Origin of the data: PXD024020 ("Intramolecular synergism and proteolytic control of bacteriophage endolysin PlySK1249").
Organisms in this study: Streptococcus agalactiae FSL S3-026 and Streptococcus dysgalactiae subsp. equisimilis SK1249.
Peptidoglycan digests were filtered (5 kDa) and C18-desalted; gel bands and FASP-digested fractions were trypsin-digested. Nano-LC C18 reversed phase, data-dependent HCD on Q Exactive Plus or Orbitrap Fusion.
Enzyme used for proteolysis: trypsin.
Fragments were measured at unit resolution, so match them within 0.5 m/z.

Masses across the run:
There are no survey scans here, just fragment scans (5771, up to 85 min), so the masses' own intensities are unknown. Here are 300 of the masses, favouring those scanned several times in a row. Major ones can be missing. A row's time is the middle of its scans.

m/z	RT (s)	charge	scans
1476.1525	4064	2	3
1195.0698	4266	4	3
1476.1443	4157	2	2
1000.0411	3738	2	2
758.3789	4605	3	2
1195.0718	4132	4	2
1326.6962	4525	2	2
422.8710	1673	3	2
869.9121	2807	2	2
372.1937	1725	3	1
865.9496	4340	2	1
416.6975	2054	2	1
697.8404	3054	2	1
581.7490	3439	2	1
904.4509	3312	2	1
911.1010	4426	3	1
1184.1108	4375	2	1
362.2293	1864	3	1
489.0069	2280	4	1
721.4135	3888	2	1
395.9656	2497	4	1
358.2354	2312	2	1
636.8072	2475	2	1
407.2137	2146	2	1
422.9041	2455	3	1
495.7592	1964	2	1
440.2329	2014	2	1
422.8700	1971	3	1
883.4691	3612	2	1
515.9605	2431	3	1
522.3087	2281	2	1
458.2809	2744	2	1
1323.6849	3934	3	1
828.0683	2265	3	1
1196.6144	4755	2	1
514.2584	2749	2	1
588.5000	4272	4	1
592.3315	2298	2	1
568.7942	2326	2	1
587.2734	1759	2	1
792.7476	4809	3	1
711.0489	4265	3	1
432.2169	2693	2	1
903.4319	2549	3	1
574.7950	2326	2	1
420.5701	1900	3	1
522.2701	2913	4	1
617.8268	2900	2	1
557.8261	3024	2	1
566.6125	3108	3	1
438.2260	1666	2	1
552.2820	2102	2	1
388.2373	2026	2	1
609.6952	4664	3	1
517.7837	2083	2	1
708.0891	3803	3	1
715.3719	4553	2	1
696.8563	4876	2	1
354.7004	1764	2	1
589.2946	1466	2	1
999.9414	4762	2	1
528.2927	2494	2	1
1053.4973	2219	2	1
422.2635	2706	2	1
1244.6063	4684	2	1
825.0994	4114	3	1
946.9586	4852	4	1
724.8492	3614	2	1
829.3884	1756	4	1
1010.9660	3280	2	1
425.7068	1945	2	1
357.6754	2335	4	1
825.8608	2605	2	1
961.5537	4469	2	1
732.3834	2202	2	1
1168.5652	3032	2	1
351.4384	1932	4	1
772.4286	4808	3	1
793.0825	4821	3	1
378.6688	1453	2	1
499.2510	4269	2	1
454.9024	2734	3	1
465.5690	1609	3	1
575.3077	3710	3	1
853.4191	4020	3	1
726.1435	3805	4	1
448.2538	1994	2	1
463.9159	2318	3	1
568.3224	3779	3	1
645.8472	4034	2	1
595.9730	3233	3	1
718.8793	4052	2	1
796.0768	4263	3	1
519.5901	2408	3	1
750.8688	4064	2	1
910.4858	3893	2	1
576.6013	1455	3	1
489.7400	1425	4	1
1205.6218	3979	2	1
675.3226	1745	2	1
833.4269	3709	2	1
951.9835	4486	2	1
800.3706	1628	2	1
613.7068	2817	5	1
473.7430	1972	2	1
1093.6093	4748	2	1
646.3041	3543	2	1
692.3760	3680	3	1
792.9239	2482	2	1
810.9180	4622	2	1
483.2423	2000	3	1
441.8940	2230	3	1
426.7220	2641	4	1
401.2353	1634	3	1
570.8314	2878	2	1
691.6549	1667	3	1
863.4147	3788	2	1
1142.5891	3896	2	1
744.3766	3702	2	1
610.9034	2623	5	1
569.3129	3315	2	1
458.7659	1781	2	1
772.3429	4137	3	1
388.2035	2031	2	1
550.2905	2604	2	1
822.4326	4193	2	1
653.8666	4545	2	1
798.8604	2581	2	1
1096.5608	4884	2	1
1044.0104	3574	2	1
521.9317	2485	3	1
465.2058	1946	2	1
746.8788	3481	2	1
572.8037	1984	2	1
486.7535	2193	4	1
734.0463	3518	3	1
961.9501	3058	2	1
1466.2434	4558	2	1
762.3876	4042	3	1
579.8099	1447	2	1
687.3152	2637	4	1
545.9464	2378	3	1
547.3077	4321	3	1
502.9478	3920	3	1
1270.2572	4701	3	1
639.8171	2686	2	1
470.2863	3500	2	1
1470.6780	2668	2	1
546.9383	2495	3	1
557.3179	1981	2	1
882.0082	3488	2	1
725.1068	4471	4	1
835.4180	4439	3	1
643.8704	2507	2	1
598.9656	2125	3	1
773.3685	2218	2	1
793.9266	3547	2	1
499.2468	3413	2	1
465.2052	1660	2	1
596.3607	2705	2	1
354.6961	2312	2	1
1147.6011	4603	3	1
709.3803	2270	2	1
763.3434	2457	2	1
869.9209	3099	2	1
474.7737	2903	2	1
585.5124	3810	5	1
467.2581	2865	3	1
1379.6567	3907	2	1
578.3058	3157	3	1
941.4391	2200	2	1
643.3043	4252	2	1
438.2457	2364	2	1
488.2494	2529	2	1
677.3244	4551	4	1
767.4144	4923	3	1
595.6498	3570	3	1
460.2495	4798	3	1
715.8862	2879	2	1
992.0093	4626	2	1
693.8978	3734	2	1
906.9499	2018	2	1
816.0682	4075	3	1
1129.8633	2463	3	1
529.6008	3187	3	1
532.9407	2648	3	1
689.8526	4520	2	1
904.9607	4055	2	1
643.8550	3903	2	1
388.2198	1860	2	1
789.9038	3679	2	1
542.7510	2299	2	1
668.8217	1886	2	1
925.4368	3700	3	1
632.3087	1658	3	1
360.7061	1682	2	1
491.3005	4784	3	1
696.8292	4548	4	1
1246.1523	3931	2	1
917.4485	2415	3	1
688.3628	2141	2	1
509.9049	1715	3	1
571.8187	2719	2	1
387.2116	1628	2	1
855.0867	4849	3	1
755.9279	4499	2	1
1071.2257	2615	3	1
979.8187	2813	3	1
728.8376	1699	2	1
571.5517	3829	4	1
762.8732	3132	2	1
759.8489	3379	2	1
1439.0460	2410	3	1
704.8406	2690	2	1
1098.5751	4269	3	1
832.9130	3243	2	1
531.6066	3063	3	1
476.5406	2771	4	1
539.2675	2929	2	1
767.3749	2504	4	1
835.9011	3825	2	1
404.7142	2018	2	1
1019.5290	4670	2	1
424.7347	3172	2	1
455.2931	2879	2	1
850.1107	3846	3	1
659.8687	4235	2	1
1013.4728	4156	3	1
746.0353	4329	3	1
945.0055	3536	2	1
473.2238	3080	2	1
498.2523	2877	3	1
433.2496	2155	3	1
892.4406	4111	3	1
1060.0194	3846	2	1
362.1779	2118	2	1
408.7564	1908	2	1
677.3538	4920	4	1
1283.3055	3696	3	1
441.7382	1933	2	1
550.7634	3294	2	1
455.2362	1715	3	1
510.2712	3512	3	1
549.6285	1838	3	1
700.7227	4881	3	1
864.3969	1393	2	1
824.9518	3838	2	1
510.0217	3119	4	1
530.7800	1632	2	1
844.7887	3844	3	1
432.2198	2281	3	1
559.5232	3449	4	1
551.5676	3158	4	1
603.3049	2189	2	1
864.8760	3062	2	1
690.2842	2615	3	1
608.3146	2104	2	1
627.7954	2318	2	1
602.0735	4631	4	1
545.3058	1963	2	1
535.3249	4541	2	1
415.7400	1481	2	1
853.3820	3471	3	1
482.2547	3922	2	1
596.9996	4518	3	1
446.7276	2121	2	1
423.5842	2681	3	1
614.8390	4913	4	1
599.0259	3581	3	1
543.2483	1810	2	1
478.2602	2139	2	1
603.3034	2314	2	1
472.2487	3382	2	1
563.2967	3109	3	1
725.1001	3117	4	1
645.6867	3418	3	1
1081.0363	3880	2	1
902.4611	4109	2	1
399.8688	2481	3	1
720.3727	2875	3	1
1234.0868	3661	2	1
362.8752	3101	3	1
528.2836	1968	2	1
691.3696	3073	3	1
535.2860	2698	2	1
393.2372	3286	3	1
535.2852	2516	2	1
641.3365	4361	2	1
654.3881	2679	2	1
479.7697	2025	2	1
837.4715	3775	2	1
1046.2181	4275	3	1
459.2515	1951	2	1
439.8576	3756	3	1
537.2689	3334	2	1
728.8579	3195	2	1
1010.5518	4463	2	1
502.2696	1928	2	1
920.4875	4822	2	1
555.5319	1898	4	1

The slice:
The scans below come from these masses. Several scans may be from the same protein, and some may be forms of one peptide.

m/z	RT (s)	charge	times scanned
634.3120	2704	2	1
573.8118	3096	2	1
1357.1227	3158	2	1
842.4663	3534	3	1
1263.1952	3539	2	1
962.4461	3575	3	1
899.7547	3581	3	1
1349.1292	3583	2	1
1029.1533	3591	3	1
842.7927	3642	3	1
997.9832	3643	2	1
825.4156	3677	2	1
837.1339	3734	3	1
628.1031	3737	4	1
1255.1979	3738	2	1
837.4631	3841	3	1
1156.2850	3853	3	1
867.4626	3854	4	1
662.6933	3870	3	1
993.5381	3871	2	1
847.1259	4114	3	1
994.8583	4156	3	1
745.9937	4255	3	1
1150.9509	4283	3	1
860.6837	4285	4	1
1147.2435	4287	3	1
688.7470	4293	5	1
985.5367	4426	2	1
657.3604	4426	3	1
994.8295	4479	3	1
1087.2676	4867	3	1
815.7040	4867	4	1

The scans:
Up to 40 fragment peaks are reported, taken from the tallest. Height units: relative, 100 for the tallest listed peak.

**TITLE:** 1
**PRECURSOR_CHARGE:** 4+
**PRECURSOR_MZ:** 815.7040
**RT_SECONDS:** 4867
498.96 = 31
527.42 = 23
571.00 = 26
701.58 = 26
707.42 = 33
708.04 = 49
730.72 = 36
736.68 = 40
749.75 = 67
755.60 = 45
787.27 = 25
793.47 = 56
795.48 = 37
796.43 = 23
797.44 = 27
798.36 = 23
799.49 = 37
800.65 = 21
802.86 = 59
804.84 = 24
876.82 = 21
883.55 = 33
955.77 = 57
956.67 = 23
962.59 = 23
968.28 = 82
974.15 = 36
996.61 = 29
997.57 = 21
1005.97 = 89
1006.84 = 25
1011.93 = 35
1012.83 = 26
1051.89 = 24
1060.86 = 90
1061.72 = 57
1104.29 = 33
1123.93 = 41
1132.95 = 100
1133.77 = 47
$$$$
Call: LNIGETAIAIGSPLGTEYANSVTQGIVSSLKR
Probability: 90%
From: Serine protease (QP229_06205, A0AAW3HT93)
What each peak is: 876.82 -> y16^2, 955.77 -> y18^2, 1060.86 -> y20^2, 1104.29 -> y21^2, 736.68 -> y21^3, 1132.95 -> y22^2, 793.47 -> y23^3, 974.15 -> y29^3, 527.42 -> b5, 883.55 -> b9, 996.61 -> b10, 571.00 -> b12^2, 1011.93 -> y30^3 or y19^2, 997.57 -> b10+i

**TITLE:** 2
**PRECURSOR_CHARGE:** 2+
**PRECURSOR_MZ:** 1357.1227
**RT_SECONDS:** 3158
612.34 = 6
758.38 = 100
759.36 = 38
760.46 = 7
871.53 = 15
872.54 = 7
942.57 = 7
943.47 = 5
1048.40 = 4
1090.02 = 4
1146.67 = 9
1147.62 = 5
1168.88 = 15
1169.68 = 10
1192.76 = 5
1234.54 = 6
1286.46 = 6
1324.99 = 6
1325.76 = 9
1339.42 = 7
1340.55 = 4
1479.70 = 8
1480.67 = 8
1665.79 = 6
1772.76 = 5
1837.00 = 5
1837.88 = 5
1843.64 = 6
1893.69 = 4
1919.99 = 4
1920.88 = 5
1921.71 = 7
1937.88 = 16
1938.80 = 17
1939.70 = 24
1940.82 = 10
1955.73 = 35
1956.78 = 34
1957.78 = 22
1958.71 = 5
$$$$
Call: SNQTSGQSSGNSVEGM[Oxidation]GFAIPSNDVVK
Probability: 90%
From: Serine protease (QP229_06205, A0AAW3HT93)
What each peak is: 758.38 -> y7, 871.53 -> y8, 942.57 -> y9, 1146.67 -> y11, 1479.70 -> y14, 1665.79 -> y16, 1837.00 -> y18, 1192.76 -> y24^2, 1048.40 -> b11, 1234.54 -> b13, 1955.73 -> b20, 1937.88 -> b20-H2O, 759.36 -> y7+i, 872.54 -> y8+i, 943.47 -> y9+i, 1147.62 -> y11+i, 1480.67 -> y14+i, 1837.88 -> y18+i, 1956.78 -> b20+i

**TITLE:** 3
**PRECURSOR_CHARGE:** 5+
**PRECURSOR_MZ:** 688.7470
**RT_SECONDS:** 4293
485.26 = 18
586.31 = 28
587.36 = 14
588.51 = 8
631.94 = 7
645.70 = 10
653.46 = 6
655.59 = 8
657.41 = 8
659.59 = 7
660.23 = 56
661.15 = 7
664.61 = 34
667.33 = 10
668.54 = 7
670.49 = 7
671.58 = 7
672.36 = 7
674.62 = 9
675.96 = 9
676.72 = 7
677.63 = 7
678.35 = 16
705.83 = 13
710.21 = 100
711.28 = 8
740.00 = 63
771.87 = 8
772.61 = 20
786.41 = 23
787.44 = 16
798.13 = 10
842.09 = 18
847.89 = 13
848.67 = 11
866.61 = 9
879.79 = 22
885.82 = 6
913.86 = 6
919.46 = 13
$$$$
Call: VDDKEVASPSDLQSLLYGHQVGDSITVTFYR
Probability: 60%
From: a variant or close relative of Serine protease (QP229_06205, A0AAW3HT93), if the peptide is right
What each peak is: 485.26 -> y3, 586.31 -> y4, 786.41 -> y6, 667.33 -> y5-H2O

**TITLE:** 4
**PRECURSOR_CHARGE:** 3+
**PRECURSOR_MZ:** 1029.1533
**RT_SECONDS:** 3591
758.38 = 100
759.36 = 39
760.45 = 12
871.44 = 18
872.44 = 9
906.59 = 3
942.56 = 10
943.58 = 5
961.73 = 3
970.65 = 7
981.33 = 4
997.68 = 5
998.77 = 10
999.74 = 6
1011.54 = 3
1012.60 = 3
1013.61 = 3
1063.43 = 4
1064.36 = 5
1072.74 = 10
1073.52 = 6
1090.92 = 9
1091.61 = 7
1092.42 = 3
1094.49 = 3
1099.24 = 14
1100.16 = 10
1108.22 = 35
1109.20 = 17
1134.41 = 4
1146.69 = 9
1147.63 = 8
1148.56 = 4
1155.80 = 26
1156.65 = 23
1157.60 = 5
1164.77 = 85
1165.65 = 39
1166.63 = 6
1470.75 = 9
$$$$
Relative to scan 2, this peptide measures about 372.21 Da heavier. The peaks in common include that scan's y7, y8, y9 and y11.
Call: ISSTSNQTSGQSSGNSVEGMGFAIPSNDVVK
Probability: 60%
From: Serine protease (QP229_06205, A0AAW3HT93), if the peptide is right
What each peak is: 758.38 -> y7, 871.44 -> y8, 942.56 -> y9, 1146.69 -> y11, 1090.92 -> y22^2, 1134.41 -> y23^2, 906.59 -> b9, 1091.61 -> b11, 970.65 -> b20^2, 1072.74 -> b22^2, 1108.22 -> b23^2, 1164.77 -> b24^2, 1099.24 -> b23-H2O^2, 1155.80 -> b24-H2O^2, 759.36 -> y7+i, 872.44 -> y8+i, 943.58 -> y9+i, 1092.42 -> b11+i, 1147.63 -> y11+i

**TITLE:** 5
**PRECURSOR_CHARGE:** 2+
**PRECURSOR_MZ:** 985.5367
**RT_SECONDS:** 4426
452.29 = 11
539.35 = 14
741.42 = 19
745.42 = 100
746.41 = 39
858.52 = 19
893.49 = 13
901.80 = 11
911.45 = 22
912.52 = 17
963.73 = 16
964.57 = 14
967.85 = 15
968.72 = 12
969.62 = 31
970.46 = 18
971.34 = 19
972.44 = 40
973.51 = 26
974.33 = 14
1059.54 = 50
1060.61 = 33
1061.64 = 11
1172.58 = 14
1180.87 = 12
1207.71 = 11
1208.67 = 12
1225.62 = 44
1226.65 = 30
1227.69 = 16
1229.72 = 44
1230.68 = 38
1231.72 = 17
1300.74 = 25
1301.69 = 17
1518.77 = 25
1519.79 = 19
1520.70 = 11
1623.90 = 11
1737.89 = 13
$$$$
Call: PALGISMAGLSNLPSDVISK
Probability: 99%
From: Serine protease (QP229_06205, A0AAW3HT93)
What each peak is: 745.42 -> y7, 858.52 -> y8, 972.44 -> y9, 1059.54 -> y10, 1172.58 -> y11, 1229.72 -> y12, 1300.74 -> y13, 1518.77 -> y15, 901.80 -> y18^2, 452.29 -> b5, 539.35 -> b6, 741.42 -> b8, 911.45 -> b10, 1225.62 -> b13, 1623.90 -> b17, 893.49 -> b10-H2O, 1207.71 -> b13-H2O, 1208.67 -> b13-NH3, 746.41 -> y7+i, 973.51 -> y9+i, 1060.61 -> y10+i, 1226.65 -> b13+i, 1230.68 -> y12+i, 1301.69 -> y13+i, 1519.79 -> y15+i

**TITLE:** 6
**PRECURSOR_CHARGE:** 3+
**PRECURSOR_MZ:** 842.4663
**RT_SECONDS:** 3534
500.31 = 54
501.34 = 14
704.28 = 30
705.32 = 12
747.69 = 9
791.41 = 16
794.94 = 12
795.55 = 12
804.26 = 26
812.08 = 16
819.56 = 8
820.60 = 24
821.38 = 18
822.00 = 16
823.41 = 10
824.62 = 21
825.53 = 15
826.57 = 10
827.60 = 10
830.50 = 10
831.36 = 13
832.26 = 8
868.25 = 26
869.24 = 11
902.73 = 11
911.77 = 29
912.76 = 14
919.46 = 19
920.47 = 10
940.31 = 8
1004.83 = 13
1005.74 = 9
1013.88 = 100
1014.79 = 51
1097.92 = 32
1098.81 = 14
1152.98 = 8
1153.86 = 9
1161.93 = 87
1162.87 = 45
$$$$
Call: LKIPSNVTNGIVVASIQSGM[Oxidation]PAQGK
Probability: 90%
From: Serine protease (QP229_06205, A0AAW3HT93)
What each peak is: 500.31 -> y5, 704.28 -> y7, 791.41 -> y8, 919.46 -> y9, 747.69 -> b15^2, 804.26 -> b16^2, 868.25 -> b17^2, 911.77 -> b18^2, 940.31 -> b19^2, 1013.88 -> b20^2, 1097.92 -> b22^2, 1161.93 -> b23^2, 902.73 -> b18-H2O^2, 501.34 -> y5+i, 705.32 -> y7+i, 920.47 -> y9+i

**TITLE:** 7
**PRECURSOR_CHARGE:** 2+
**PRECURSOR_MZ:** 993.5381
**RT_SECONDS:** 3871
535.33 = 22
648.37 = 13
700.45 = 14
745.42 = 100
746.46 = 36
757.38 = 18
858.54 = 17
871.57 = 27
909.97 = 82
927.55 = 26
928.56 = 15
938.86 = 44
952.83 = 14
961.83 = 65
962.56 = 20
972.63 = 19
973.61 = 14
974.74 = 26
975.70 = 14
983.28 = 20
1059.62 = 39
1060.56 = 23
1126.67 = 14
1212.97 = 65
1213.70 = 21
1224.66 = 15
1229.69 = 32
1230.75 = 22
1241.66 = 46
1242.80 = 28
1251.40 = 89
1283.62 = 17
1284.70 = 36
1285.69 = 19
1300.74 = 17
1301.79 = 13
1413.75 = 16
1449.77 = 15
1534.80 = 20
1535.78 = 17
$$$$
Against scan 5, this peptide measures about 16.00 Da heavier. The peaks in common include that scan's y7, y8, y9, y10, y12 and y13. Moved by the same mass, divided by the ion's charge: that scan's b8 to 757.38, b10 to 927.55, b13 to 1241.66, y15 to 1534.80, y18^2 to 909.97.
Call: PALGISM[Oxidation]AGLSNLPSDVISK
Probability: 90%
From: Serine protease (QP229_06205, A0AAW3HT93)
What each peak is: 648.37 -> y6, 745.42 -> y7, 858.54 -> y8, 972.63 -> y9, 1059.62 -> y10, 1229.69 -> y12, 1300.74 -> y13, 1534.80 -> y15, 909.97 -> y18^2, 757.38 -> b8, 927.55 -> b10, 1241.66 -> b13, 1283.62 -> y13-NH3, 1224.66 -> b13-NH3, 1213.70 -> a13, 746.46 -> y7+i, 928.56 -> b10+i, 973.61 -> y9+i, 1060.56 -> y10+i, 1230.75 -> y12+i, 1242.80 -> b13+i, 1301.79 -> y13+i, 1535.78 -> y15+i

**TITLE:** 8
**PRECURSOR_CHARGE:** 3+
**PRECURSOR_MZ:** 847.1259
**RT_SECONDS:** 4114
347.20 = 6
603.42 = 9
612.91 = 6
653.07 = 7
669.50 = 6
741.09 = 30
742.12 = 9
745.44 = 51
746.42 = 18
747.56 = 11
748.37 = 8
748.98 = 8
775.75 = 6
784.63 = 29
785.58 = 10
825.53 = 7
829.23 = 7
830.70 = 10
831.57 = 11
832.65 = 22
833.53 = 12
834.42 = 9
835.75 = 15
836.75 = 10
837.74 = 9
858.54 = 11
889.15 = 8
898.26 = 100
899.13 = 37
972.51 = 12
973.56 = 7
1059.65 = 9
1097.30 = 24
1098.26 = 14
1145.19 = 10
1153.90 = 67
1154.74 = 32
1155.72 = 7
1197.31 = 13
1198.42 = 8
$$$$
Compared with scan 5, this peptide measures about 569.30 Da heavier. The peaks in common include that scan's y7, y8, y9 and y10.
Call: GQVERPALGISMAGLSNLPSDVISK
Probability: 90%
From: Serine protease (QP229_06205, A0AAW3HT93)
What each peak is: 347.20 -> y3, 745.44 -> y7, 858.54 -> y8, 972.51 -> y9, 1059.65 -> y10, 741.09 -> b15^2, 784.63 -> b16^2, 898.26 -> b18^2, 1097.30 -> b22^2, 1153.90 -> b23^2, 1197.31 -> b24^2, 832.65 -> b17-H2O^2, 889.15 -> b18-H2O^2, 746.42 -> y7+i, 973.56 -> y9+i

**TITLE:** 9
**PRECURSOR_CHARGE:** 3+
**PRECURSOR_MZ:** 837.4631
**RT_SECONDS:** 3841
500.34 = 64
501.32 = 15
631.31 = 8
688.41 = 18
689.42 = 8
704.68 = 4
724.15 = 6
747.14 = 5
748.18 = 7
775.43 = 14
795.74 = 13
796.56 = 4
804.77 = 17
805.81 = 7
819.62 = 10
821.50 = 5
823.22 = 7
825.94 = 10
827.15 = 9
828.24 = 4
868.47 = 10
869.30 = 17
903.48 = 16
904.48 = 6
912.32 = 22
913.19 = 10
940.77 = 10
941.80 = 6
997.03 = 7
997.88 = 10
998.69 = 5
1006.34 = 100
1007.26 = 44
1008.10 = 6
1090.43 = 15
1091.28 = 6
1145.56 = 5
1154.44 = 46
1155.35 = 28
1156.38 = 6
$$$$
Against scan 6, the neutral mass is about 15.01 Da lighter. Shared peaks include that scan's b15^2, b17^2, b19^2 and y5. Shifted by that mass, divided by the ion's charge: scan 6's b20^2 to 1006.34, b22^2 to 1090.43, b23^2 to 1154.44.
Call: LKIPSNVTN[Deamidated]GIVVASIQSGMPAQGK
Probability: 70%
Other candidates: LKIPSN[Deamidated]VTNGIVVASIQSGMPAQGK - 15%
From: Serine protease (QP229_06205, A0AAW3HT93)
What each peak is for the first candidate: 500.34 -> y5, 631.31 -> y6, 688.41 -> y7, 775.43 -> y8, 903.48 -> y9, 704.68 -> b14^2, 748.18 -> b15^2, 804.77 -> b16^2, 868.47 -> b17^2, 912.32 -> b18^2, 940.77 -> b19^2, 1006.34 -> b20^2, 1090.43 -> b22^2, 1154.44 -> b23^2, 795.74 -> b16-H2O^2, 501.32 -> y5+i, 689.42 -> y7+i, 904.48 -> y9+i

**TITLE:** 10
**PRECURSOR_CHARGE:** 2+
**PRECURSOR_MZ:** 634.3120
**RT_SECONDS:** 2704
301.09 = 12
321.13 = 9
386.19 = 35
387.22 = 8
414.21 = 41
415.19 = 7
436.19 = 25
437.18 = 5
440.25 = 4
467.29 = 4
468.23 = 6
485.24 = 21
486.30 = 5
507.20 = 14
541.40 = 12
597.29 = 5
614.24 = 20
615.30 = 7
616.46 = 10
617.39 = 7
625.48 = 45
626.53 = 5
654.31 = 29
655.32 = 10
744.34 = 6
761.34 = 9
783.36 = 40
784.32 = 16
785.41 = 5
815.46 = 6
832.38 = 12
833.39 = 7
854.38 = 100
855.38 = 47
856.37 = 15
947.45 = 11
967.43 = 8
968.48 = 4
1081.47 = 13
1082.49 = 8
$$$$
Call: VSNIAEFADSSK
Probability: 99%
From: Serine protease (QP229_06205, A0AAW3HT93)
What each peak is: 321.13 -> y3, 436.19 -> y4, 507.20 -> y5, 654.31 -> y6, 783.36 -> y7, 854.38 -> y8, 967.43 -> y9, 1081.47 -> y10, 541.40 -> y10^2, 301.09 -> b3, 414.21 -> b4, 485.24 -> b5, 614.24 -> b6, 761.34 -> b7, 832.38 -> b8, 947.45 -> b9, 467.29 -> b5-H2O, 468.23 -> b5-NH3, 597.29 -> b6-NH3, 744.34 -> b7-NH3, 815.46 -> b8-NH3, 386.19 -> a4, 625.48 -> prec-H2O^2, 415.19 -> b4+i, 437.18 -> y4+i, 486.30 -> b5+i, 615.30 -> b6+i, 655.32 -> y6+i, 784.32 -> y7+i, 833.39 -> b8+i, 855.38 -> y8+i, 968.48 -> y9+i, 1082.49 -> y10+i

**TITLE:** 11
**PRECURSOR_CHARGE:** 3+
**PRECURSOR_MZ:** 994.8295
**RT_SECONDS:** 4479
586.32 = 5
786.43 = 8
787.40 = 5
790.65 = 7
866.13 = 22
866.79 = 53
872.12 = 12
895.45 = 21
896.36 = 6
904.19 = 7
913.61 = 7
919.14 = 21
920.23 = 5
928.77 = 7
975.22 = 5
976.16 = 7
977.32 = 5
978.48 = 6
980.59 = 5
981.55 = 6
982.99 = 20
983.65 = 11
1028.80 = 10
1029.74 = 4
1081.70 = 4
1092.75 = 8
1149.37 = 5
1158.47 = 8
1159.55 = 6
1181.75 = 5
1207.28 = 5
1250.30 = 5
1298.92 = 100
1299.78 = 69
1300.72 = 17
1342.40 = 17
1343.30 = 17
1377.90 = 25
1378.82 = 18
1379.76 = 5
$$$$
Call: EVASPSDLQSLLYGHQVGDSITVTFYR
Probability: 99%
From: a variant or close relative of Serine protease (QP229_06205, A0AAW3HT93)
What each peak is: 586.32 -> y4, 786.43 -> y6, 1158.47 -> y10, 872.12 -> y15^2, 928.77 -> y16^2, 1028.80 -> y18^2, 1092.75 -> y19^2, 1298.92 -> y23^2, 866.13 -> y23^3, 1342.40 -> y24^2, 895.45 -> y24^3, 1377.90 -> y25^2, 919.14 -> y25^3, 976.16 -> y17-H2O^2, 787.40 -> y6+i, 1159.55 -> y10+i

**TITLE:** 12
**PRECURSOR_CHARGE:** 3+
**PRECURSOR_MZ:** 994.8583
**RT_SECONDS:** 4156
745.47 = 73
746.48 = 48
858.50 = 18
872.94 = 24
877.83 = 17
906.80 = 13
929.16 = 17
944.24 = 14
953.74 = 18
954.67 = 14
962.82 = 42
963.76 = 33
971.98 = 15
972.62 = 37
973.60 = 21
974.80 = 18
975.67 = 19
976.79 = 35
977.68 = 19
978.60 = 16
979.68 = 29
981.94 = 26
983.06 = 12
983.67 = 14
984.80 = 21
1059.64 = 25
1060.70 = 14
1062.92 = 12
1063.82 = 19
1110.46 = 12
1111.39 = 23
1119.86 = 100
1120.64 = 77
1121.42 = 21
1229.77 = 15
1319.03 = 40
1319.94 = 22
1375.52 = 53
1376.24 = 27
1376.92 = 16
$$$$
Relative to scan 8, this peptide measures about 443.20 Da heavier. Shared peaks include that scan's y7, y8, y9 and y10. Shifted by that mass, divided by the ion's charge: scan 8's b15^2 to 962.82 (b19^2 here), b18^2 to 1119.86 (b22^2 here), b22^2 to 1319.03 (b26^2 here), b23^2 to 1375.52 (b27^2 here).
Call: LESNGQVERPALGISMAGLSNLPSDVISK
Probability: 90%
From: Serine protease (QP229_06205, A0AAW3HT93)
What each peak is: 745.47 -> y7, 858.50 -> y8, 972.62 -> y9, 1059.64 -> y10, 1229.77 -> y12, 1063.82 -> y21^2, 1110.46 -> b10, 877.83 -> b17^2, 962.82 -> b19^2, 1119.86 -> b22^2, 1319.03 -> b26^2, 1375.52 -> b27^2, 953.74 -> b19-H2O^2, 973.60 -> y9+i, 1060.70 -> y10+i

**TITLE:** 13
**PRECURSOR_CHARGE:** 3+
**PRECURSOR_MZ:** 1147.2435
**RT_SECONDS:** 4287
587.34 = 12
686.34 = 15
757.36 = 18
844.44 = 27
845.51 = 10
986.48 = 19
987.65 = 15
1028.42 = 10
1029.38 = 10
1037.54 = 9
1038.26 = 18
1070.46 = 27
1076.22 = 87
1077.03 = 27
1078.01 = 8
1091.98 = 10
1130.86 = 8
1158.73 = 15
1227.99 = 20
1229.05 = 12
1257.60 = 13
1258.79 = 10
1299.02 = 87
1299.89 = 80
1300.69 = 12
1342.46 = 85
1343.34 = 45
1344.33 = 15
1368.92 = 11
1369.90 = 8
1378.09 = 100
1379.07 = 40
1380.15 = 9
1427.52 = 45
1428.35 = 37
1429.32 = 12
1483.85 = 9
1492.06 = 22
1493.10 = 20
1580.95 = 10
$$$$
Call: VDDKEVASPSDLQSLLYGHQVGDSITVTFYR
Probability: 90%
From: a variant or close relative of Serine protease (QP229_06205, A0AAW3HT93)
What each peak is: 986.48 -> y8, 1257.60 -> y11, 1299.02 -> y23^2, 1342.46 -> y24^2, 1492.06 -> y27^2, 1037.54 -> y28^3, 1076.22 -> y29^3, 587.34 -> b5, 686.34 -> b6, 757.36 -> b7, 844.44 -> b8, 1091.98 -> b20^2, 1227.99 -> b23^2, 1378.09 -> b26^2 or y25^2, 1427.52 -> y26^2 or b27^2, 845.51 -> b8+i, 987.65 -> y8+i, 1258.79 -> y11+i

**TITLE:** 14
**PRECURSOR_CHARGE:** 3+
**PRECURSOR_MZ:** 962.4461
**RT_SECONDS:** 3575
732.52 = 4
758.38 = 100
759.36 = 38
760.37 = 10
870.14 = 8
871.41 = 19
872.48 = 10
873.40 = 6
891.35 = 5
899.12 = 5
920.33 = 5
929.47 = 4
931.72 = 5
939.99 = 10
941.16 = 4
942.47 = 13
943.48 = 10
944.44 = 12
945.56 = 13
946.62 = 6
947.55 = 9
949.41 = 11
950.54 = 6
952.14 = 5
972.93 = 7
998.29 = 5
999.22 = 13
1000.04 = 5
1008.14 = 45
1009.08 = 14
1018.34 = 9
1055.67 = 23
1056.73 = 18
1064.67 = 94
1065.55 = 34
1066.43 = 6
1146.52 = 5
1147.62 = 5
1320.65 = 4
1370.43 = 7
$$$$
Compared with scan 2, the neutral mass is about 172.09 Da heavier. The peaks in common include that scan's y7, y8, y9 and y11.
Call: STSNQTSGQSSGNSVEGMGFAIPSNDVVK
Probability: 90%
From: Serine protease (QP229_06205, A0AAW3HT93)
What each peak is: 758.38 -> y7, 871.41 -> y8, 942.47 -> y9, 1146.52 -> y11, 732.52 -> y14^2, 998.29 -> y20^2, 891.35 -> b9, 870.14 -> b18^2, 899.12 -> b19^2, 1008.14 -> b21^2, 1064.67 -> b22^2, 1320.65 -> b27^2, 945.56 -> y19-H2O^2, 1055.67 -> b22-H2O^2, 1147.62 -> b24-H2O^2, 759.36 -> y7+i, 872.48 -> y8+i

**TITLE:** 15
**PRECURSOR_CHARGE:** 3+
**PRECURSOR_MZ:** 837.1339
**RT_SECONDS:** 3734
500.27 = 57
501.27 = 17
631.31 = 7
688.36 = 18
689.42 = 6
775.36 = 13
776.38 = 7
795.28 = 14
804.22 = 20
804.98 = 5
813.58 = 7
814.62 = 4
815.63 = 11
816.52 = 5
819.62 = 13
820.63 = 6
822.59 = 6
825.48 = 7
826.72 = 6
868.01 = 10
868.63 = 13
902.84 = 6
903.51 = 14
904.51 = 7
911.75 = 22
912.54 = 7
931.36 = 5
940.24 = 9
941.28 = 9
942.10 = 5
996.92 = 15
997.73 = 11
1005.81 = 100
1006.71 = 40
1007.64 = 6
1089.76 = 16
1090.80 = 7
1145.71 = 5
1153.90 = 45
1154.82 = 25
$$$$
Against scan 6, the neutral mass is about 16.00 Da lighter. The peaks in common include scan 6's b16^2, b17^2, b18^2, b19^2 and y5. Moved by the same mass, divided by the ion's charge: scan 6's b20^2 to 1005.81, b22^2 to 1089.76, b23^2 to 1153.90, y7 to 688.36, y8 to 775.36.
Call: LKIPSNVTNGIVVASIQSGMPAQGK
Probability: 90%
From: Serine protease (QP229_06205, A0AAW3HT93)
What each peak is: 500.27 -> y5, 631.31 -> y6, 688.36 -> y7, 775.36 -> y8, 903.51 -> y9, 804.22 -> b16^2, 868.01 -> b17^2, 911.75 -> b18^2, 940.24 -> b19^2, 1005.81 -> b20^2, 1089.76 -> b22^2, 1153.90 -> b23^2, 825.48 -> a8, 501.27 -> y5+i, 689.42 -> y7+i, 776.38 -> y8+i, 904.51 -> y9+i

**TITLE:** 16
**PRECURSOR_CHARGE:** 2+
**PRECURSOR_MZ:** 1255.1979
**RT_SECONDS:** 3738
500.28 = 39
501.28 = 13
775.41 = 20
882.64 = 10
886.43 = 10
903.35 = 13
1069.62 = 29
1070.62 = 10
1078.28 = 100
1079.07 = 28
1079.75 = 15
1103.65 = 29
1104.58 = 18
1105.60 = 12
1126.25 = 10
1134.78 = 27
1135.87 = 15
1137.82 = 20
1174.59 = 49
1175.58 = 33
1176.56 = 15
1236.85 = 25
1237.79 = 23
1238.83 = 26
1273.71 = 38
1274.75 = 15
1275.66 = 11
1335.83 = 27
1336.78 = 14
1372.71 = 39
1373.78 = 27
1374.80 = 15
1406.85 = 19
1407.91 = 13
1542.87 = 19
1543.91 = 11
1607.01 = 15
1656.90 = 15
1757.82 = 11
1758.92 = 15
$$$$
The same neutral mass as scan 15, at another charge and at about the same time. Shared peaks include scan 15's y5, y8 and y9.
Call: LKIPSNVTNGIVVASIQSGMPAQGK
Probability: 99%
From: Serine protease (QP229_06205, A0AAW3HT93)
What each peak is: 500.28 -> y5, 775.41 -> y8, 903.35 -> y9, 1103.65 -> y11, 1174.59 -> y12, 1273.71 -> y13, 1372.71 -> y14, 1542.87 -> y16, 1656.90 -> y17, 1757.82 -> y18, 1078.28 -> y22^2, 1134.78 -> y23^2, 1137.82 -> b11, 1236.85 -> b12, 1335.83 -> b13, 1406.85 -> b14, 1607.01 -> b16, 886.43 -> y9-NH3, 501.28 -> y5+i, 1104.58 -> y11+i, 1175.58 -> y12+i, 1237.79 -> b12+i, 1274.75 -> y13+i, 1336.78 -> b13+i, 1373.78 -> y14+i, 1407.91 -> b14+i, 1543.91 -> y16+i, 1758.92 -> y18+i

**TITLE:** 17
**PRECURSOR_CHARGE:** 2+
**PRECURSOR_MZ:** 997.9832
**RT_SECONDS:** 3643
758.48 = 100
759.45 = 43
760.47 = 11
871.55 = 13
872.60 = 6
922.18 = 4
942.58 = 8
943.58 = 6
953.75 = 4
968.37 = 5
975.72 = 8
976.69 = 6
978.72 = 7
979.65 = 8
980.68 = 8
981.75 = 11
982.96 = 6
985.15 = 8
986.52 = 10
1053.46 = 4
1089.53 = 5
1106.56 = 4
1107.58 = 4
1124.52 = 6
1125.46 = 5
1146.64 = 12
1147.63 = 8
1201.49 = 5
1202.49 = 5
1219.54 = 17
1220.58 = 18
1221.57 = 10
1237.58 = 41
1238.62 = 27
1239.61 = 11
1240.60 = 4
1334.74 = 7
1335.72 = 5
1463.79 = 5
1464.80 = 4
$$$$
Compared with scan 14, the neutral mass is about 890.36 Da lighter. Shared peaks include that scan's y7, y8, y9 and y11.
Call: SSGNSVEGMGFAIPSNDVVK
Probability: 90%
From: Serine protease (QP229_06205, A0AAW3HT93)
What each peak is: 758.48 -> y7, 871.55 -> y8, 942.58 -> y9, 1146.64 -> y11, 1463.79 -> y14, 1053.46 -> b11, 1124.52 -> b12, 1237.58 -> b13, 1106.56 -> b12-H2O, 1219.54 -> b13-H2O, 1220.58 -> b13-NH3, 759.45 -> y7+i, 872.60 -> y8+i, 943.58 -> y9+i, 1125.46 -> b12+i, 1147.63 -> y11+i, 1221.57 -> b13-NH3+i, 1238.62 -> b13+i, 1464.80 -> y14+i

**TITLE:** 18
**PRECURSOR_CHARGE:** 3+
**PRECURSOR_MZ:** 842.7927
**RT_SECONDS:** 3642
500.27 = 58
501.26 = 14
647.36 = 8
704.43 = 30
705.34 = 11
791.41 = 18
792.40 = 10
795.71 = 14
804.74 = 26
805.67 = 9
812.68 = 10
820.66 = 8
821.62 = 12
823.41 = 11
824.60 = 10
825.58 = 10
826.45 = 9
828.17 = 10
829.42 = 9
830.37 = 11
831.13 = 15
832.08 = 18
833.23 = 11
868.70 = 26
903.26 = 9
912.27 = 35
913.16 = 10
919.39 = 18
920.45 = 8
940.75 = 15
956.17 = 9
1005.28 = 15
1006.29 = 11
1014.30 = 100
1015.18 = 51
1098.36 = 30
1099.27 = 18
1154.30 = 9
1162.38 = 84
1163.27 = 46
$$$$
Compared with scan 6, the neutral mass is about 0.98 Da heavier. The peaks in common include scan 6's b17^2, b19^2, b20^2, b22^2, b23^2, y5, y8 and y9.
Call: LKIPSNVTN[Deamidated]GIVVASIQSGM[Oxidation]PAQGK
Probability: 70%
Other candidates: LKIPSN[Deamidated]VTNGIVVASIQSGM[Oxidation]PAQGK - 15%
From: Serine protease (QP229_06205, A0AAW3HT93)
What each peak is for the first candidate: 500.27 -> y5, 647.36 -> y6, 791.41 -> y8, 919.39 -> y9, 804.74 -> b16^2, 868.70 -> b17^2, 912.27 -> b18^2, 940.75 -> b19^2, 1014.30 -> b20^2, 1098.36 -> b22^2, 1162.38 -> b23^2, 795.71 -> b16-H2O^2, 903.26 -> b18-H2O^2, 1005.28 -> b20-H2O^2, 704.43 -> y7 or b14^2, 501.26 -> y5+i, 792.40 -> y8+i, 920.45 -> y9+i

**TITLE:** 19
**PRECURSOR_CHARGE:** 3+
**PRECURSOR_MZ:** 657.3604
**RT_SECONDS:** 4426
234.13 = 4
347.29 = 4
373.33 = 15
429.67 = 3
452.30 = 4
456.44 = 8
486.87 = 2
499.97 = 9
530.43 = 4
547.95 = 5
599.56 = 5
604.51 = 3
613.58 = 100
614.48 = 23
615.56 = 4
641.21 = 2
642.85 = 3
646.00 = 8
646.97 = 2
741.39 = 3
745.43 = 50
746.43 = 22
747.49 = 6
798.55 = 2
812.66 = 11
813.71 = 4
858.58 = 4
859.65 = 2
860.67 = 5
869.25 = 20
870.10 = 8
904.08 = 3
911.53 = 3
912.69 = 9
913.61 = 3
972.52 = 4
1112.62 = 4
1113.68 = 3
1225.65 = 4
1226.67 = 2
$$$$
The same neutral mass as scan 5, at another charge and at about the same time. Recurring here: scan 5's b5, b8, b10, b13, y7, y8 and y9.
Call: PALGISMAGLSNLPSDVISK
Probability: 90%
From: Serine protease (QP229_06205, A0AAW3HT93)
What each peak is: 234.13 -> y2, 347.29 -> y3, 745.43 -> y7, 373.33 -> y7^2, 858.58 -> y8, 972.52 -> y9, 486.87 -> y9^2, 530.43 -> y10^2, 452.30 -> b5, 741.39 -> b8, 798.55 -> b9, 911.53 -> b10, 456.44 -> b10^2, 499.97 -> b11^2, 1112.62 -> b12, 1225.65 -> b13, 613.58 -> b13^2, 812.66 -> b17^2, 869.25 -> b18^2, 912.69 -> b19^2, 547.95 -> b12-H2O^2, 604.51 -> b13-H2O^2, 746.43 -> y7+i, 859.65 -> y8+i, 1113.68 -> b12+i, 1226.67 -> b13+i

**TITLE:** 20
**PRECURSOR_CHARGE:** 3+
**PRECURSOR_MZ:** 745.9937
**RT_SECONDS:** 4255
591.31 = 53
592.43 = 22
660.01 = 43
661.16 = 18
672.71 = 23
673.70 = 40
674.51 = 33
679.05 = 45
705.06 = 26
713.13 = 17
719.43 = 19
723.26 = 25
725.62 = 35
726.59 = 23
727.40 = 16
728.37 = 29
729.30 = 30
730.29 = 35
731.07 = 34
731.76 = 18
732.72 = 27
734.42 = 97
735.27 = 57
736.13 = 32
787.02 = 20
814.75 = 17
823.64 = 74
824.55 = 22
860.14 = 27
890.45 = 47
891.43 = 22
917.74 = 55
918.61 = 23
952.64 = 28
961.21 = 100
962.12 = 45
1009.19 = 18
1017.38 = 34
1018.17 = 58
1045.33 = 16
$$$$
Call: SDLSDFYSHFFGNQGGNTDK
Probability: 99%
From: Serine protease (QP229_06205, A0AAW3HT93)
What each peak is: 591.31 -> y6, 719.43 -> y7, 890.45 -> y9, 705.06 -> y13^2, 860.14 -> y15^2, 917.74 -> y16^2, 961.21 -> y17^2, 1017.38 -> y18^2, 673.70 -> b11^2, 823.64 -> b14^2, 1045.33 -> b19^2, 592.43 -> y6+i, 891.43 -> y9+i

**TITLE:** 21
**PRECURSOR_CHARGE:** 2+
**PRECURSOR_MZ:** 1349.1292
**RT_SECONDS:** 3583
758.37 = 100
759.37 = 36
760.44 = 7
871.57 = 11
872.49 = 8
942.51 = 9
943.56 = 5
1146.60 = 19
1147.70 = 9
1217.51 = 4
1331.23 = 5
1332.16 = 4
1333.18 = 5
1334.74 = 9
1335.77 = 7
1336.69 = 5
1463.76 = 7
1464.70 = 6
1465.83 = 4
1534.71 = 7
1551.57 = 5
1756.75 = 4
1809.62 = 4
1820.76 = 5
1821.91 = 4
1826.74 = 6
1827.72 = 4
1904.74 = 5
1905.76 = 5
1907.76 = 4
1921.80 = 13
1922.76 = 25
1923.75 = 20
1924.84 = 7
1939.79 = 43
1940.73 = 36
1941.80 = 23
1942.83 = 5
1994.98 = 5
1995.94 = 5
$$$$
Against scan 2, the neutral mass is about 15.99 Da lighter. Recurring here: that scan's y7, y8, y9 and y11. Moved by the same mass: that scan's b20 to 1939.79, y14 to 1463.76, y18 to 1820.76.
Call: SNQTSGQSSGNSVEGMGFAIPSNDVVK
Probability: 90%
From: Serine protease (QP229_06205, A0AAW3HT93)
What each peak is: 758.37 -> y7, 871.57 -> y8, 942.51 -> y9, 1146.60 -> y11, 1334.74 -> y13, 1463.76 -> y14, 1820.76 -> y18, 1907.76 -> y19, 1994.98 -> y20, 1551.57 -> b16, 1826.74 -> b19, 1939.79 -> b20, 1217.51 -> b13-NH3, 1534.71 -> b16-NH3, 1809.62 -> b19-NH3, 1921.80 -> b20-H2O, 1922.76 -> b20-NH3, 759.37 -> y7+i, 872.49 -> y8+i, 943.56 -> y9+i, 1147.70 -> y11+i, 1335.77 -> y13+i, 1464.70 -> y14+i, 1821.91 -> y18+i, 1827.72 -> b19+i, 1923.75 -> b20-NH3+i, 1940.73 -> b20+i, 1995.94 -> y20+i

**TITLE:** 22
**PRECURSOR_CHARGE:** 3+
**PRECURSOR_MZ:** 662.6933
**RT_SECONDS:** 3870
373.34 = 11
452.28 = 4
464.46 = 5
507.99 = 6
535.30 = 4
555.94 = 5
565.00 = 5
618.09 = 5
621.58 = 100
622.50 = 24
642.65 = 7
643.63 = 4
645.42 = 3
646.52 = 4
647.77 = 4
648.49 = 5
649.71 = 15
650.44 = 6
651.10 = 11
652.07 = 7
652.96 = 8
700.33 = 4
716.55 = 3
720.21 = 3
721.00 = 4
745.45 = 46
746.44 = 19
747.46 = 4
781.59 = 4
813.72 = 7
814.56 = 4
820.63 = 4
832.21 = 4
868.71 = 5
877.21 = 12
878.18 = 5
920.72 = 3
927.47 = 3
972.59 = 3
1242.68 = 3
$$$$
Same neutral mass as scan 7, in a different charge state and at about the same time. Shared peaks include that scan's b10, y6, y7 and y9.
Call: PALGISM[Oxidation]AGLSNLPSDVISK
Probability: 90%
From: Serine protease (QP229_06205, A0AAW3HT93)
What each peak is: 648.49 -> y6, 745.45 -> y7, 373.34 -> y7^2, 972.59 -> y9, 651.10 -> y13^2, 452.28 -> b5, 927.47 -> b10, 464.46 -> b10^2, 507.99 -> b11^2, 565.00 -> b12^2, 621.58 -> b13^2, 820.63 -> b17^2, 877.21 -> b18^2, 920.72 -> b19^2, 555.94 -> b12-H2O^2, 746.44 -> y7+i

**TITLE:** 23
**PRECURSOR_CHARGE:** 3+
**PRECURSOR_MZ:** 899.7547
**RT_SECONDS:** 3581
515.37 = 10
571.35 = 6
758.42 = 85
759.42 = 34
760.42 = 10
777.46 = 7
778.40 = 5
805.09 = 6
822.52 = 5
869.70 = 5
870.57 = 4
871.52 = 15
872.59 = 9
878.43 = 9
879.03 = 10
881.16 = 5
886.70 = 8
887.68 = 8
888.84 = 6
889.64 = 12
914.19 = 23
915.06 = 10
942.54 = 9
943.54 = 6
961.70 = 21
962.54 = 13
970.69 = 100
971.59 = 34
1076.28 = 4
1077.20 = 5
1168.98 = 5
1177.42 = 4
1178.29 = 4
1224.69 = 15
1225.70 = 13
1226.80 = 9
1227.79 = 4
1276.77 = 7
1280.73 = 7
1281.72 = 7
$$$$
The same neutral mass as scan 21, at another charge and at about the same time. Recurring here: that scan's y7, y8 and y9.
Call: SNQTSGQSSGNSVEGMGFAIPSNDVVK
Probability: 60%
From: Serine protease (QP229_06205, A0AAW3HT93), if the peptide is right
What each peak is: 758.42 -> y7, 871.52 -> y8, 942.54 -> y9, 805.09 -> b17^2, 878.43 -> b18^2, 914.19 -> b19^2, 970.69 -> b20^2, 961.70 -> b20-H2O^2, 759.42 -> y7+i, 872.59 -> y8+i, 943.54 -> y9+i

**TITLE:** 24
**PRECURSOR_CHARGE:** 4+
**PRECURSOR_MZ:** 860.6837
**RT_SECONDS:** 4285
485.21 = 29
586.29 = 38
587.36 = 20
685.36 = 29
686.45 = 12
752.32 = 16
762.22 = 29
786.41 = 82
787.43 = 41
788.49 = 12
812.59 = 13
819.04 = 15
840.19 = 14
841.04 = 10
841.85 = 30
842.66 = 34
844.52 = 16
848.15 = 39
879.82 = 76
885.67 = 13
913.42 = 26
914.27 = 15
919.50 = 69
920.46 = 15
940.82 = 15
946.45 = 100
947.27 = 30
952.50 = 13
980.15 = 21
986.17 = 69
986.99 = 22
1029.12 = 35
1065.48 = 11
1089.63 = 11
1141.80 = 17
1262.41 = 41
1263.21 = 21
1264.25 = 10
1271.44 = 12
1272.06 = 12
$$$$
Call: VDDKEVASPSDLQSLLYGHQVGDSITVTFYR
Probability: 90%
From: a variant or close relative of Serine protease (QP229_06205, A0AAW3HT93)
What each peak is: 485.21 -> y3, 586.29 -> y4, 685.36 -> y5, 786.41 -> y6, 762.22 -> y13^2, 844.52 -> b8, 1141.80 -> b21^2, 819.04 -> b23^3, 1271.44 -> b24^2, 848.15 -> b24^3, 885.67 -> b25^3, 919.50 -> b26^3 or y16-H2O^2, 787.43 -> y6+i

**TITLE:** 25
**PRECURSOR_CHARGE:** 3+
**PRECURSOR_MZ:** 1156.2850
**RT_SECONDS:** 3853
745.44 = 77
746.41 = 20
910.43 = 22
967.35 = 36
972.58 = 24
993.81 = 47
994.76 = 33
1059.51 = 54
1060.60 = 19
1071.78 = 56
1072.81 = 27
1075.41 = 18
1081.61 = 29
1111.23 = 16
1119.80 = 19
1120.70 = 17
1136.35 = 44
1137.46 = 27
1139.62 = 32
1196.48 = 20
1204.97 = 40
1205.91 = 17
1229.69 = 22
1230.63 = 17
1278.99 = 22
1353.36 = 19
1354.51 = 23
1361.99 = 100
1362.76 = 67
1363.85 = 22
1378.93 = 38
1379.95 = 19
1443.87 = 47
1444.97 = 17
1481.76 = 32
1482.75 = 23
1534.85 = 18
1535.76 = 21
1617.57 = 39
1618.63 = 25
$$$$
Against scan 7, this peptide measures about 1480.77 Da heavier. The peaks in common include that scan's y7, y9, y10, y12 and y15.
Call: IINQLESNGQVERPALGISM[Oxidation]AGLSNLPSDVISK
Probability: 90%
From: Serine protease (QP229_06205, A0AAW3HT93)
What each peak is: 745.44 -> y7, 972.58 -> y9, 1059.51 -> y10, 1229.69 -> y12, 1534.85 -> y15, 993.81 -> y20^2, 1071.78 -> y21^2, 1136.35 -> y22^2, 1378.93 -> y27^2, 1481.76 -> b13, 910.43 -> b17^2, 967.35 -> b18^2, 1119.80 -> b21^2, 1204.97 -> b23^2, 1361.99 -> b26^2, 1617.57 -> b31^2, 746.41 -> y7+i, 1060.60 -> y10+i, 1230.63 -> y12+i, 1482.75 -> b13+i, 1535.76 -> y15+i

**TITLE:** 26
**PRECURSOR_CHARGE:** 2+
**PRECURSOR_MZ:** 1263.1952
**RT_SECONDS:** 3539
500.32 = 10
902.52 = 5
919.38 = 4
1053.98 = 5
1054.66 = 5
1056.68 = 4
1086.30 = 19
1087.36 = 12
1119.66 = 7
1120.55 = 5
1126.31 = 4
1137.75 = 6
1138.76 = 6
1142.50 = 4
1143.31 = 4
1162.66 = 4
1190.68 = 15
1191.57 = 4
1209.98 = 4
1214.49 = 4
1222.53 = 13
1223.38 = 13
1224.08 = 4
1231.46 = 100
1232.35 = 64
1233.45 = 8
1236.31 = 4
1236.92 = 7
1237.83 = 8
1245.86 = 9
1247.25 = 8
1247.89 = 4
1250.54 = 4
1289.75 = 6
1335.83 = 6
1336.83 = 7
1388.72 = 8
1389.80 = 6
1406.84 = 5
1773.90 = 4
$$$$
Against scan 16, this peptide measures about 15.99 Da heavier. Shared peaks include that scan's b11, b12, b13, b14 and y5. Shifted by that mass: that scan's y9 to 919.38, y12 to 1190.68, y13 to 1289.75, y14 to 1388.72, y18 to 1773.90.
Call: LKIPSNVTNGIVVASIQSGM[Oxidation]PAQGK
Probability: 90%
From: Serine protease (QP229_06205, A0AAW3HT93)
What each peak is: 500.32 -> y5, 919.38 -> y9, 1190.68 -> y12, 1289.75 -> y13, 1388.72 -> y14, 1773.90 -> y18, 1086.30 -> y22^2, 1137.75 -> b11, 1236.92 -> b12, 1335.83 -> b13, 1406.84 -> b14, 902.52 -> y9-NH3, 1191.57 -> y12+i

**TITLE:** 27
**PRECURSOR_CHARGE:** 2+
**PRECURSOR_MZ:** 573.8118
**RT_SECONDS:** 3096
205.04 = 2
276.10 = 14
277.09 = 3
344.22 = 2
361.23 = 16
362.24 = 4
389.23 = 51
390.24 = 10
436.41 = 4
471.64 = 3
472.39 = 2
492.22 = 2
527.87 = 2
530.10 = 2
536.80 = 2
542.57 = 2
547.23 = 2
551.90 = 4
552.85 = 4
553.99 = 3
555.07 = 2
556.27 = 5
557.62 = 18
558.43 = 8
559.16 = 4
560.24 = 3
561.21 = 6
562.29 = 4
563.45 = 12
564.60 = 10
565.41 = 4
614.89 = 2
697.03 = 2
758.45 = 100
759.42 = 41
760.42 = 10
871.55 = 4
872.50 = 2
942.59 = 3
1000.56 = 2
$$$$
Compared with scan 17, this peptide measures about 848.34 Da lighter. The peaks in common include that scan's y7, y8 and y9. Shifted by that mass: scan 17's b12 to 276.10 (b3 here), b13 to 389.23 (b4 here).
Call: GFAIPSNDVVK
Probability: 75%
From: Serine protease (QP229_06205, A0AAW3HT93), if the peptide is right
What each peak is: 758.45 -> y7, 871.55 -> y8, 436.41 -> y8^2, 942.59 -> y9, 276.10 -> b3, 389.23 -> b4, 1000.56 -> b10, 361.23 -> a4, 390.24 -> b4+i, 759.42 -> y7+i, 872.50 -> y8+i

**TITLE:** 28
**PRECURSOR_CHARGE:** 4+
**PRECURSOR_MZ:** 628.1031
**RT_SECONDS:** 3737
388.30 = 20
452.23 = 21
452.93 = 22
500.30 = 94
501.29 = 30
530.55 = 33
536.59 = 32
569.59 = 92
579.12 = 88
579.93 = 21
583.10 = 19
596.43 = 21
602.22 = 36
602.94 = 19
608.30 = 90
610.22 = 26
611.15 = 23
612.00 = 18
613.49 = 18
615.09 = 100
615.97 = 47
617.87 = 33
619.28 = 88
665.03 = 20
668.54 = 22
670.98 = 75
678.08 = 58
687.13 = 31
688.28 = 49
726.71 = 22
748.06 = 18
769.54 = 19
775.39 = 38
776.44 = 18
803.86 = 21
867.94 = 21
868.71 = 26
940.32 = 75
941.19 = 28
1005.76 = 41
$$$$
The same neutral mass as scan 15, at another charge and at about the same time. Recurring here: scan 15's b16^2, b17^2, b19^2, b20^2, y5, y7 and y8.
Call: LKIPSNVTNGIVVASIQSGMPAQGK
Probability: 90%
From: Serine protease (QP229_06205, A0AAW3HT93)
What each peak is: 500.30 -> y5, 688.28 -> y7, 775.39 -> y8, 388.30 -> y8^2, 687.13 -> y14^2, 569.59 -> b11^2, 619.28 -> b12^2, 668.54 -> b13^2, 803.86 -> b16^2, 867.94 -> b17^2, 940.32 -> b19^2, 1005.76 -> b20^2, 452.23 -> b4 or y9^2, 501.29 -> y5+i, 776.44 -> y8+i

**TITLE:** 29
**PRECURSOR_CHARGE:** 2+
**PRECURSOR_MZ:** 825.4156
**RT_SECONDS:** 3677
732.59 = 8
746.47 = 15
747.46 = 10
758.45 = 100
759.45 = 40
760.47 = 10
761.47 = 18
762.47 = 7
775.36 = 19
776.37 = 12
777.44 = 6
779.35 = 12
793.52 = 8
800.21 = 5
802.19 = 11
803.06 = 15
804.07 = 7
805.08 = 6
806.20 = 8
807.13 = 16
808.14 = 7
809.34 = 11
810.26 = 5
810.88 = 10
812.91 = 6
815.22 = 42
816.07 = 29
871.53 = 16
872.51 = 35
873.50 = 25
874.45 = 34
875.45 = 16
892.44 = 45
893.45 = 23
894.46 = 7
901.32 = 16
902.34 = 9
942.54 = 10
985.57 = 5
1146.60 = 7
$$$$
Relative to scan 17, the neutral mass is about 345.14 Da lighter. Recurring here: that scan's y7, y8, y9 and y11. Shifted by that mass: scan 17's b12 to 779.35 (b8 here), b13 to 892.44 (b9 here).
Call: SVEGMGFAIPSNDVVK
Probability: 90%
From: Serine protease (QP229_06205, A0AAW3HT93)
What each peak is: 758.45 -> y7, 871.53 -> y8, 942.54 -> y9, 1146.60 -> y11, 732.59 -> y14^2, 779.35 -> b8, 892.44 -> b9, 874.45 -> b9-H2O, 759.45 -> y7+i, 875.45 -> b9-H2O+i, 893.45 -> b9+i

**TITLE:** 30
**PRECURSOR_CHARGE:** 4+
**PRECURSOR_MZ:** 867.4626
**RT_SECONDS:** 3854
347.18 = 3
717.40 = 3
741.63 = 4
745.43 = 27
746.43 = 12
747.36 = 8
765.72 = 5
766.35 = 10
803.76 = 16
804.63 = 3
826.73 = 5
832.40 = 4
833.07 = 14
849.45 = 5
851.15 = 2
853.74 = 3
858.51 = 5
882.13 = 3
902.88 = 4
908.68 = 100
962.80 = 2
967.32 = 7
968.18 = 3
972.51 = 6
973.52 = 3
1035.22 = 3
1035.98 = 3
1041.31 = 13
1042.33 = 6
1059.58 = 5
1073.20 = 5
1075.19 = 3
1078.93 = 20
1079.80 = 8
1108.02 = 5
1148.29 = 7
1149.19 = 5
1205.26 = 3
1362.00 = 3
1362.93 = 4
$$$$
Same neutral mass as scan 25, at another charge and at about the same time. Recurring here: scan 25's b18^2, b26^2, y7, y9 and y10.
Call: IINQLESNGQVERPALGISM[Oxidation]AGLSNLPSDVISK
Probability: 90%
From: Serine protease (QP229_06205, A0AAW3HT93)
What each peak is: 347.18 -> y3, 745.43 -> y7, 858.51 -> y8, 972.51 -> y9, 1059.58 -> y10, 741.63 -> b13^2, 882.13 -> b16^2, 967.32 -> b18^2, 1148.29 -> b22^2, 1362.00 -> b26^2, 746.43 -> y7+i, 973.52 -> y9+i

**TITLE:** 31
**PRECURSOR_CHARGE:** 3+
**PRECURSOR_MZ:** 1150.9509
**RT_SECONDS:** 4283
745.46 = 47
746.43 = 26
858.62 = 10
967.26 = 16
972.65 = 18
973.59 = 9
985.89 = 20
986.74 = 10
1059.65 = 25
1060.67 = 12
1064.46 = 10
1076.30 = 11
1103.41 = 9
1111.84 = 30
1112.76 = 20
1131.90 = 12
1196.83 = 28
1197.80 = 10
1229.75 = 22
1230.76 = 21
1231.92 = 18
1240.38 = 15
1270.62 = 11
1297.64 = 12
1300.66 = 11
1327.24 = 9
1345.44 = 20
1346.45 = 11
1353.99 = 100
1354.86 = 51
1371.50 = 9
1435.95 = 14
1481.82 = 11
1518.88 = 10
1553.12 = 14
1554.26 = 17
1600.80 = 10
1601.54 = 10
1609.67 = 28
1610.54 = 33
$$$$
Against scan 30, the neutral mass is about 15.99 Da lighter. Shared peaks include scan 30's b18^2, y7, y8, y9 and y10. Shifted by that mass, divided by the ion's charge: scan 30's b26^2 to 1353.99.
Call: IINQLESNGQVERPALGISMAGLSNLPSDVISK
Probability: 90%
From: Serine protease (QP229_06205, A0AAW3HT93)
What each peak is: 745.46 -> y7, 858.62 -> y8, 972.65 -> y9, 1059.65 -> y10, 1229.75 -> y12, 1300.66 -> y13, 1518.88 -> y15, 985.89 -> y20^2, 1270.62 -> y25^2, 1327.24 -> y26^2, 1481.82 -> b13, 967.26 -> b18^2, 1076.30 -> b20^2, 1111.84 -> b21^2, 1240.38 -> b24^2, 1353.99 -> b26^2, 1553.12 -> b30^2, 1609.67 -> b31^2, 1196.83 -> b23^2 or b11, 1297.64 -> b25^2 or a12, 746.43 -> y7+i, 973.59 -> y9+i, 1060.67 -> y10+i, 1230.76 -> y12+i

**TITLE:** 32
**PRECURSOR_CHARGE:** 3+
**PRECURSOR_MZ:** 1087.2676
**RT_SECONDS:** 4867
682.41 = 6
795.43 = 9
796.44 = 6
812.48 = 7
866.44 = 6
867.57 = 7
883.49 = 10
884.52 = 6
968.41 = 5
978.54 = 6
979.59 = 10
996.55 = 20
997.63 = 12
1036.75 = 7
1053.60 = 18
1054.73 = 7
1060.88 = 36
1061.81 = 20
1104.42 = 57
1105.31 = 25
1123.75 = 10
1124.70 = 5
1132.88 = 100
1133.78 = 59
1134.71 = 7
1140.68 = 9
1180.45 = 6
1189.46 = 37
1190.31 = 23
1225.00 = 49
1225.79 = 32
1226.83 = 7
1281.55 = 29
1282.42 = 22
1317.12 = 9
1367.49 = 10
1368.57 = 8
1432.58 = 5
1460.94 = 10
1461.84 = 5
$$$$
The same neutral mass as scan 1, in a different charge state and at about the same time. Recurring here: scan 1's b9, b10, y20^2, y21^2 and y22^2.
Call: LNIGETAIAIGSPLGTEYANSVTQGIVSSLKR
Probability: 90%
From: Serine protease (QP229_06205, A0AAW3HT93)
What each peak is: 1060.88 -> y20^2, 1104.42 -> y21^2, 1132.88 -> y22^2, 1189.46 -> y23^2, 1225.00 -> y24^2, 1281.55 -> y25^2, 1317.12 -> y26^2, 1367.49 -> y27^2, 812.48 -> b8, 883.49 -> b9, 996.55 -> b10, 1053.60 -> b11, 1140.68 -> b12, 867.57 -> y16-H2O^2, 682.41 -> b7-NH3, 795.43 -> b8-NH3, 866.44 -> b9-NH3, 978.54 -> b10-H2O, 979.59 -> b10-NH3, 1123.75 -> y22-H2O^2 or b12-NH3, 796.44 -> b8-NH3+i, 884.52 -> b9+i, 997.63 -> b10+i, 1054.73 -> b11+i

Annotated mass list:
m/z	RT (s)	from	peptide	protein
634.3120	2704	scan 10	VSNIAEFADSSK	Serine protease (A0AAW3HT93)
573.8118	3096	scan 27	GFAIPSNDVVK (uncertain)	Serine protease (A0AAW3HT93), if the peptide is right
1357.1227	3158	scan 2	SNQTSGQSSGNSVEGM[Oxidation]GFAIPSNDVVK	Serine protease (A0AAW3HT93)
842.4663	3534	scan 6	LKIPSNVTNGIVVASIQSGM[Oxidation]PAQGK	Serine protease (A0AAW3HT93)
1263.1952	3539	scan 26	LKIPSNVTNGIVVASIQSGM[Oxidation]PAQGK	Serine protease (A0AAW3HT93)
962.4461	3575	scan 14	STSNQTSGQSSGNSVEGMGFAIPSNDVVK	Serine protease (A0AAW3HT93)
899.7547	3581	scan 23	SNQTSGQSSGNSVEGMGFAIPSNDVVK (uncertain)	Serine protease (A0AAW3HT93), if the peptide is right
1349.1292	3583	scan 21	SNQTSGQSSGNSVEGMGFAIPSNDVVK	Serine protease (A0AAW3HT93)
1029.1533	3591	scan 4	ISSTSNQTSGQSSGNSVEGMGFAIPSNDVVK (uncertain)	Serine protease (A0AAW3HT93), if the peptide is right
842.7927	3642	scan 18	LKIPSNVTN[Deamidated]GIVVASIQSGM[Oxidation]PAQGK (site uncertain)	Serine protease (A0AAW3HT93)
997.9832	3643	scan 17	SSGNSVEGMGFAIPSNDVVK	Serine protease (A0AAW3HT93)
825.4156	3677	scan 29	SVEGMGFAIPSNDVVK	Serine protease (A0AAW3HT93)
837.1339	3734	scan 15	LKIPSNVTNGIVVASIQSGMPAQGK	Serine protease (A0AAW3HT93)
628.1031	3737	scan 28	LKIPSNVTNGIVVASIQSGMPAQGK	Serine protease (A0AAW3HT93)
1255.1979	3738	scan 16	LKIPSNVTNGIVVASIQSGMPAQGK	Serine protease (A0AAW3HT93)
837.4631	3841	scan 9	LKIPSNVTN[Deamidated]GIVVASIQSGMPAQGK (site uncertain)	Serine protease (A0AAW3HT93)
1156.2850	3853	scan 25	IINQLESNGQVERPALGISM[Oxidation]AGLSNLPSDVISK	Serine protease (A0AAW3HT93)
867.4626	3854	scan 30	IINQLESNGQVERPALGISM[Oxidation]AGLSNLPSDVISK	Serine protease (A0AAW3HT93)
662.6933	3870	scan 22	PALGISM[Oxidation]AGLSNLPSDVISK	Serine protease (A0AAW3HT93)
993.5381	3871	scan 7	PALGISM[Oxidation]AGLSNLPSDVISK	Serine protease (A0AAW3HT93)
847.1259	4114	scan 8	GQVERPALGISMAGLSNLPSDVISK	Serine protease (A0AAW3HT93)
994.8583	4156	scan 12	LESNGQVERPALGISMAGLSNLPSDVISK	Serine protease (A0AAW3HT93)
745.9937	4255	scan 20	SDLSDFYSHFFGNQGGNTDK	Serine protease (A0AAW3HT93)
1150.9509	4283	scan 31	IINQLESNGQVERPALGISMAGLSNLPSDVISK	Serine protease (A0AAW3HT93)
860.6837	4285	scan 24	VDDKEVASPSDLQSLLYGHQVGDSITVTFYR	a variant or close relative of Serine protease (A0AAW3HT93)
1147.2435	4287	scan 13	VDDKEVASPSDLQSLLYGHQVGDSITVTFYR	a variant or close relative of Serine protease (A0AAW3HT93)
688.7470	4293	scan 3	VDDKEVASPSDLQSLLYGHQVGDSITVTFYR (uncertain)	a variant or close relative of Serine protease (A0AAW3HT93), if the peptide is right
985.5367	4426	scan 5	PALGISMAGLSNLPSDVISK	Serine protease (A0AAW3HT93)
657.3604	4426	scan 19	PALGISMAGLSNLPSDVISK	Serine protease (A0AAW3HT93)
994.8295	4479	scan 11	EVASPSDLQSLLYGHQVGDSITVTFYR	a variant or close relative of Serine protease (A0AAW3HT93)
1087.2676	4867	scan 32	LNIGETAIAIGSPLGTEYANSVTQGIVSSLKR	Serine protease (A0AAW3HT93)
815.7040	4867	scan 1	LNIGETAIAIGSPLGTEYANSVTQGIVSSLKR	Serine protease (A0AAW3HT93)

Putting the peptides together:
- Scans 1, 2, 5, 6, 7, 8, 9, 10, 11, 12, 13, 14, 15, 16, 17, 18, 19, 20, 21, 22, 24, 25, 26, 28, 29, 30, 31 and 32: 14 peptides of Serine protease (QP229_06205, A0AAW3HT93) or of its close relatives. Scans 3, 4, 23 and 27 may belong here too.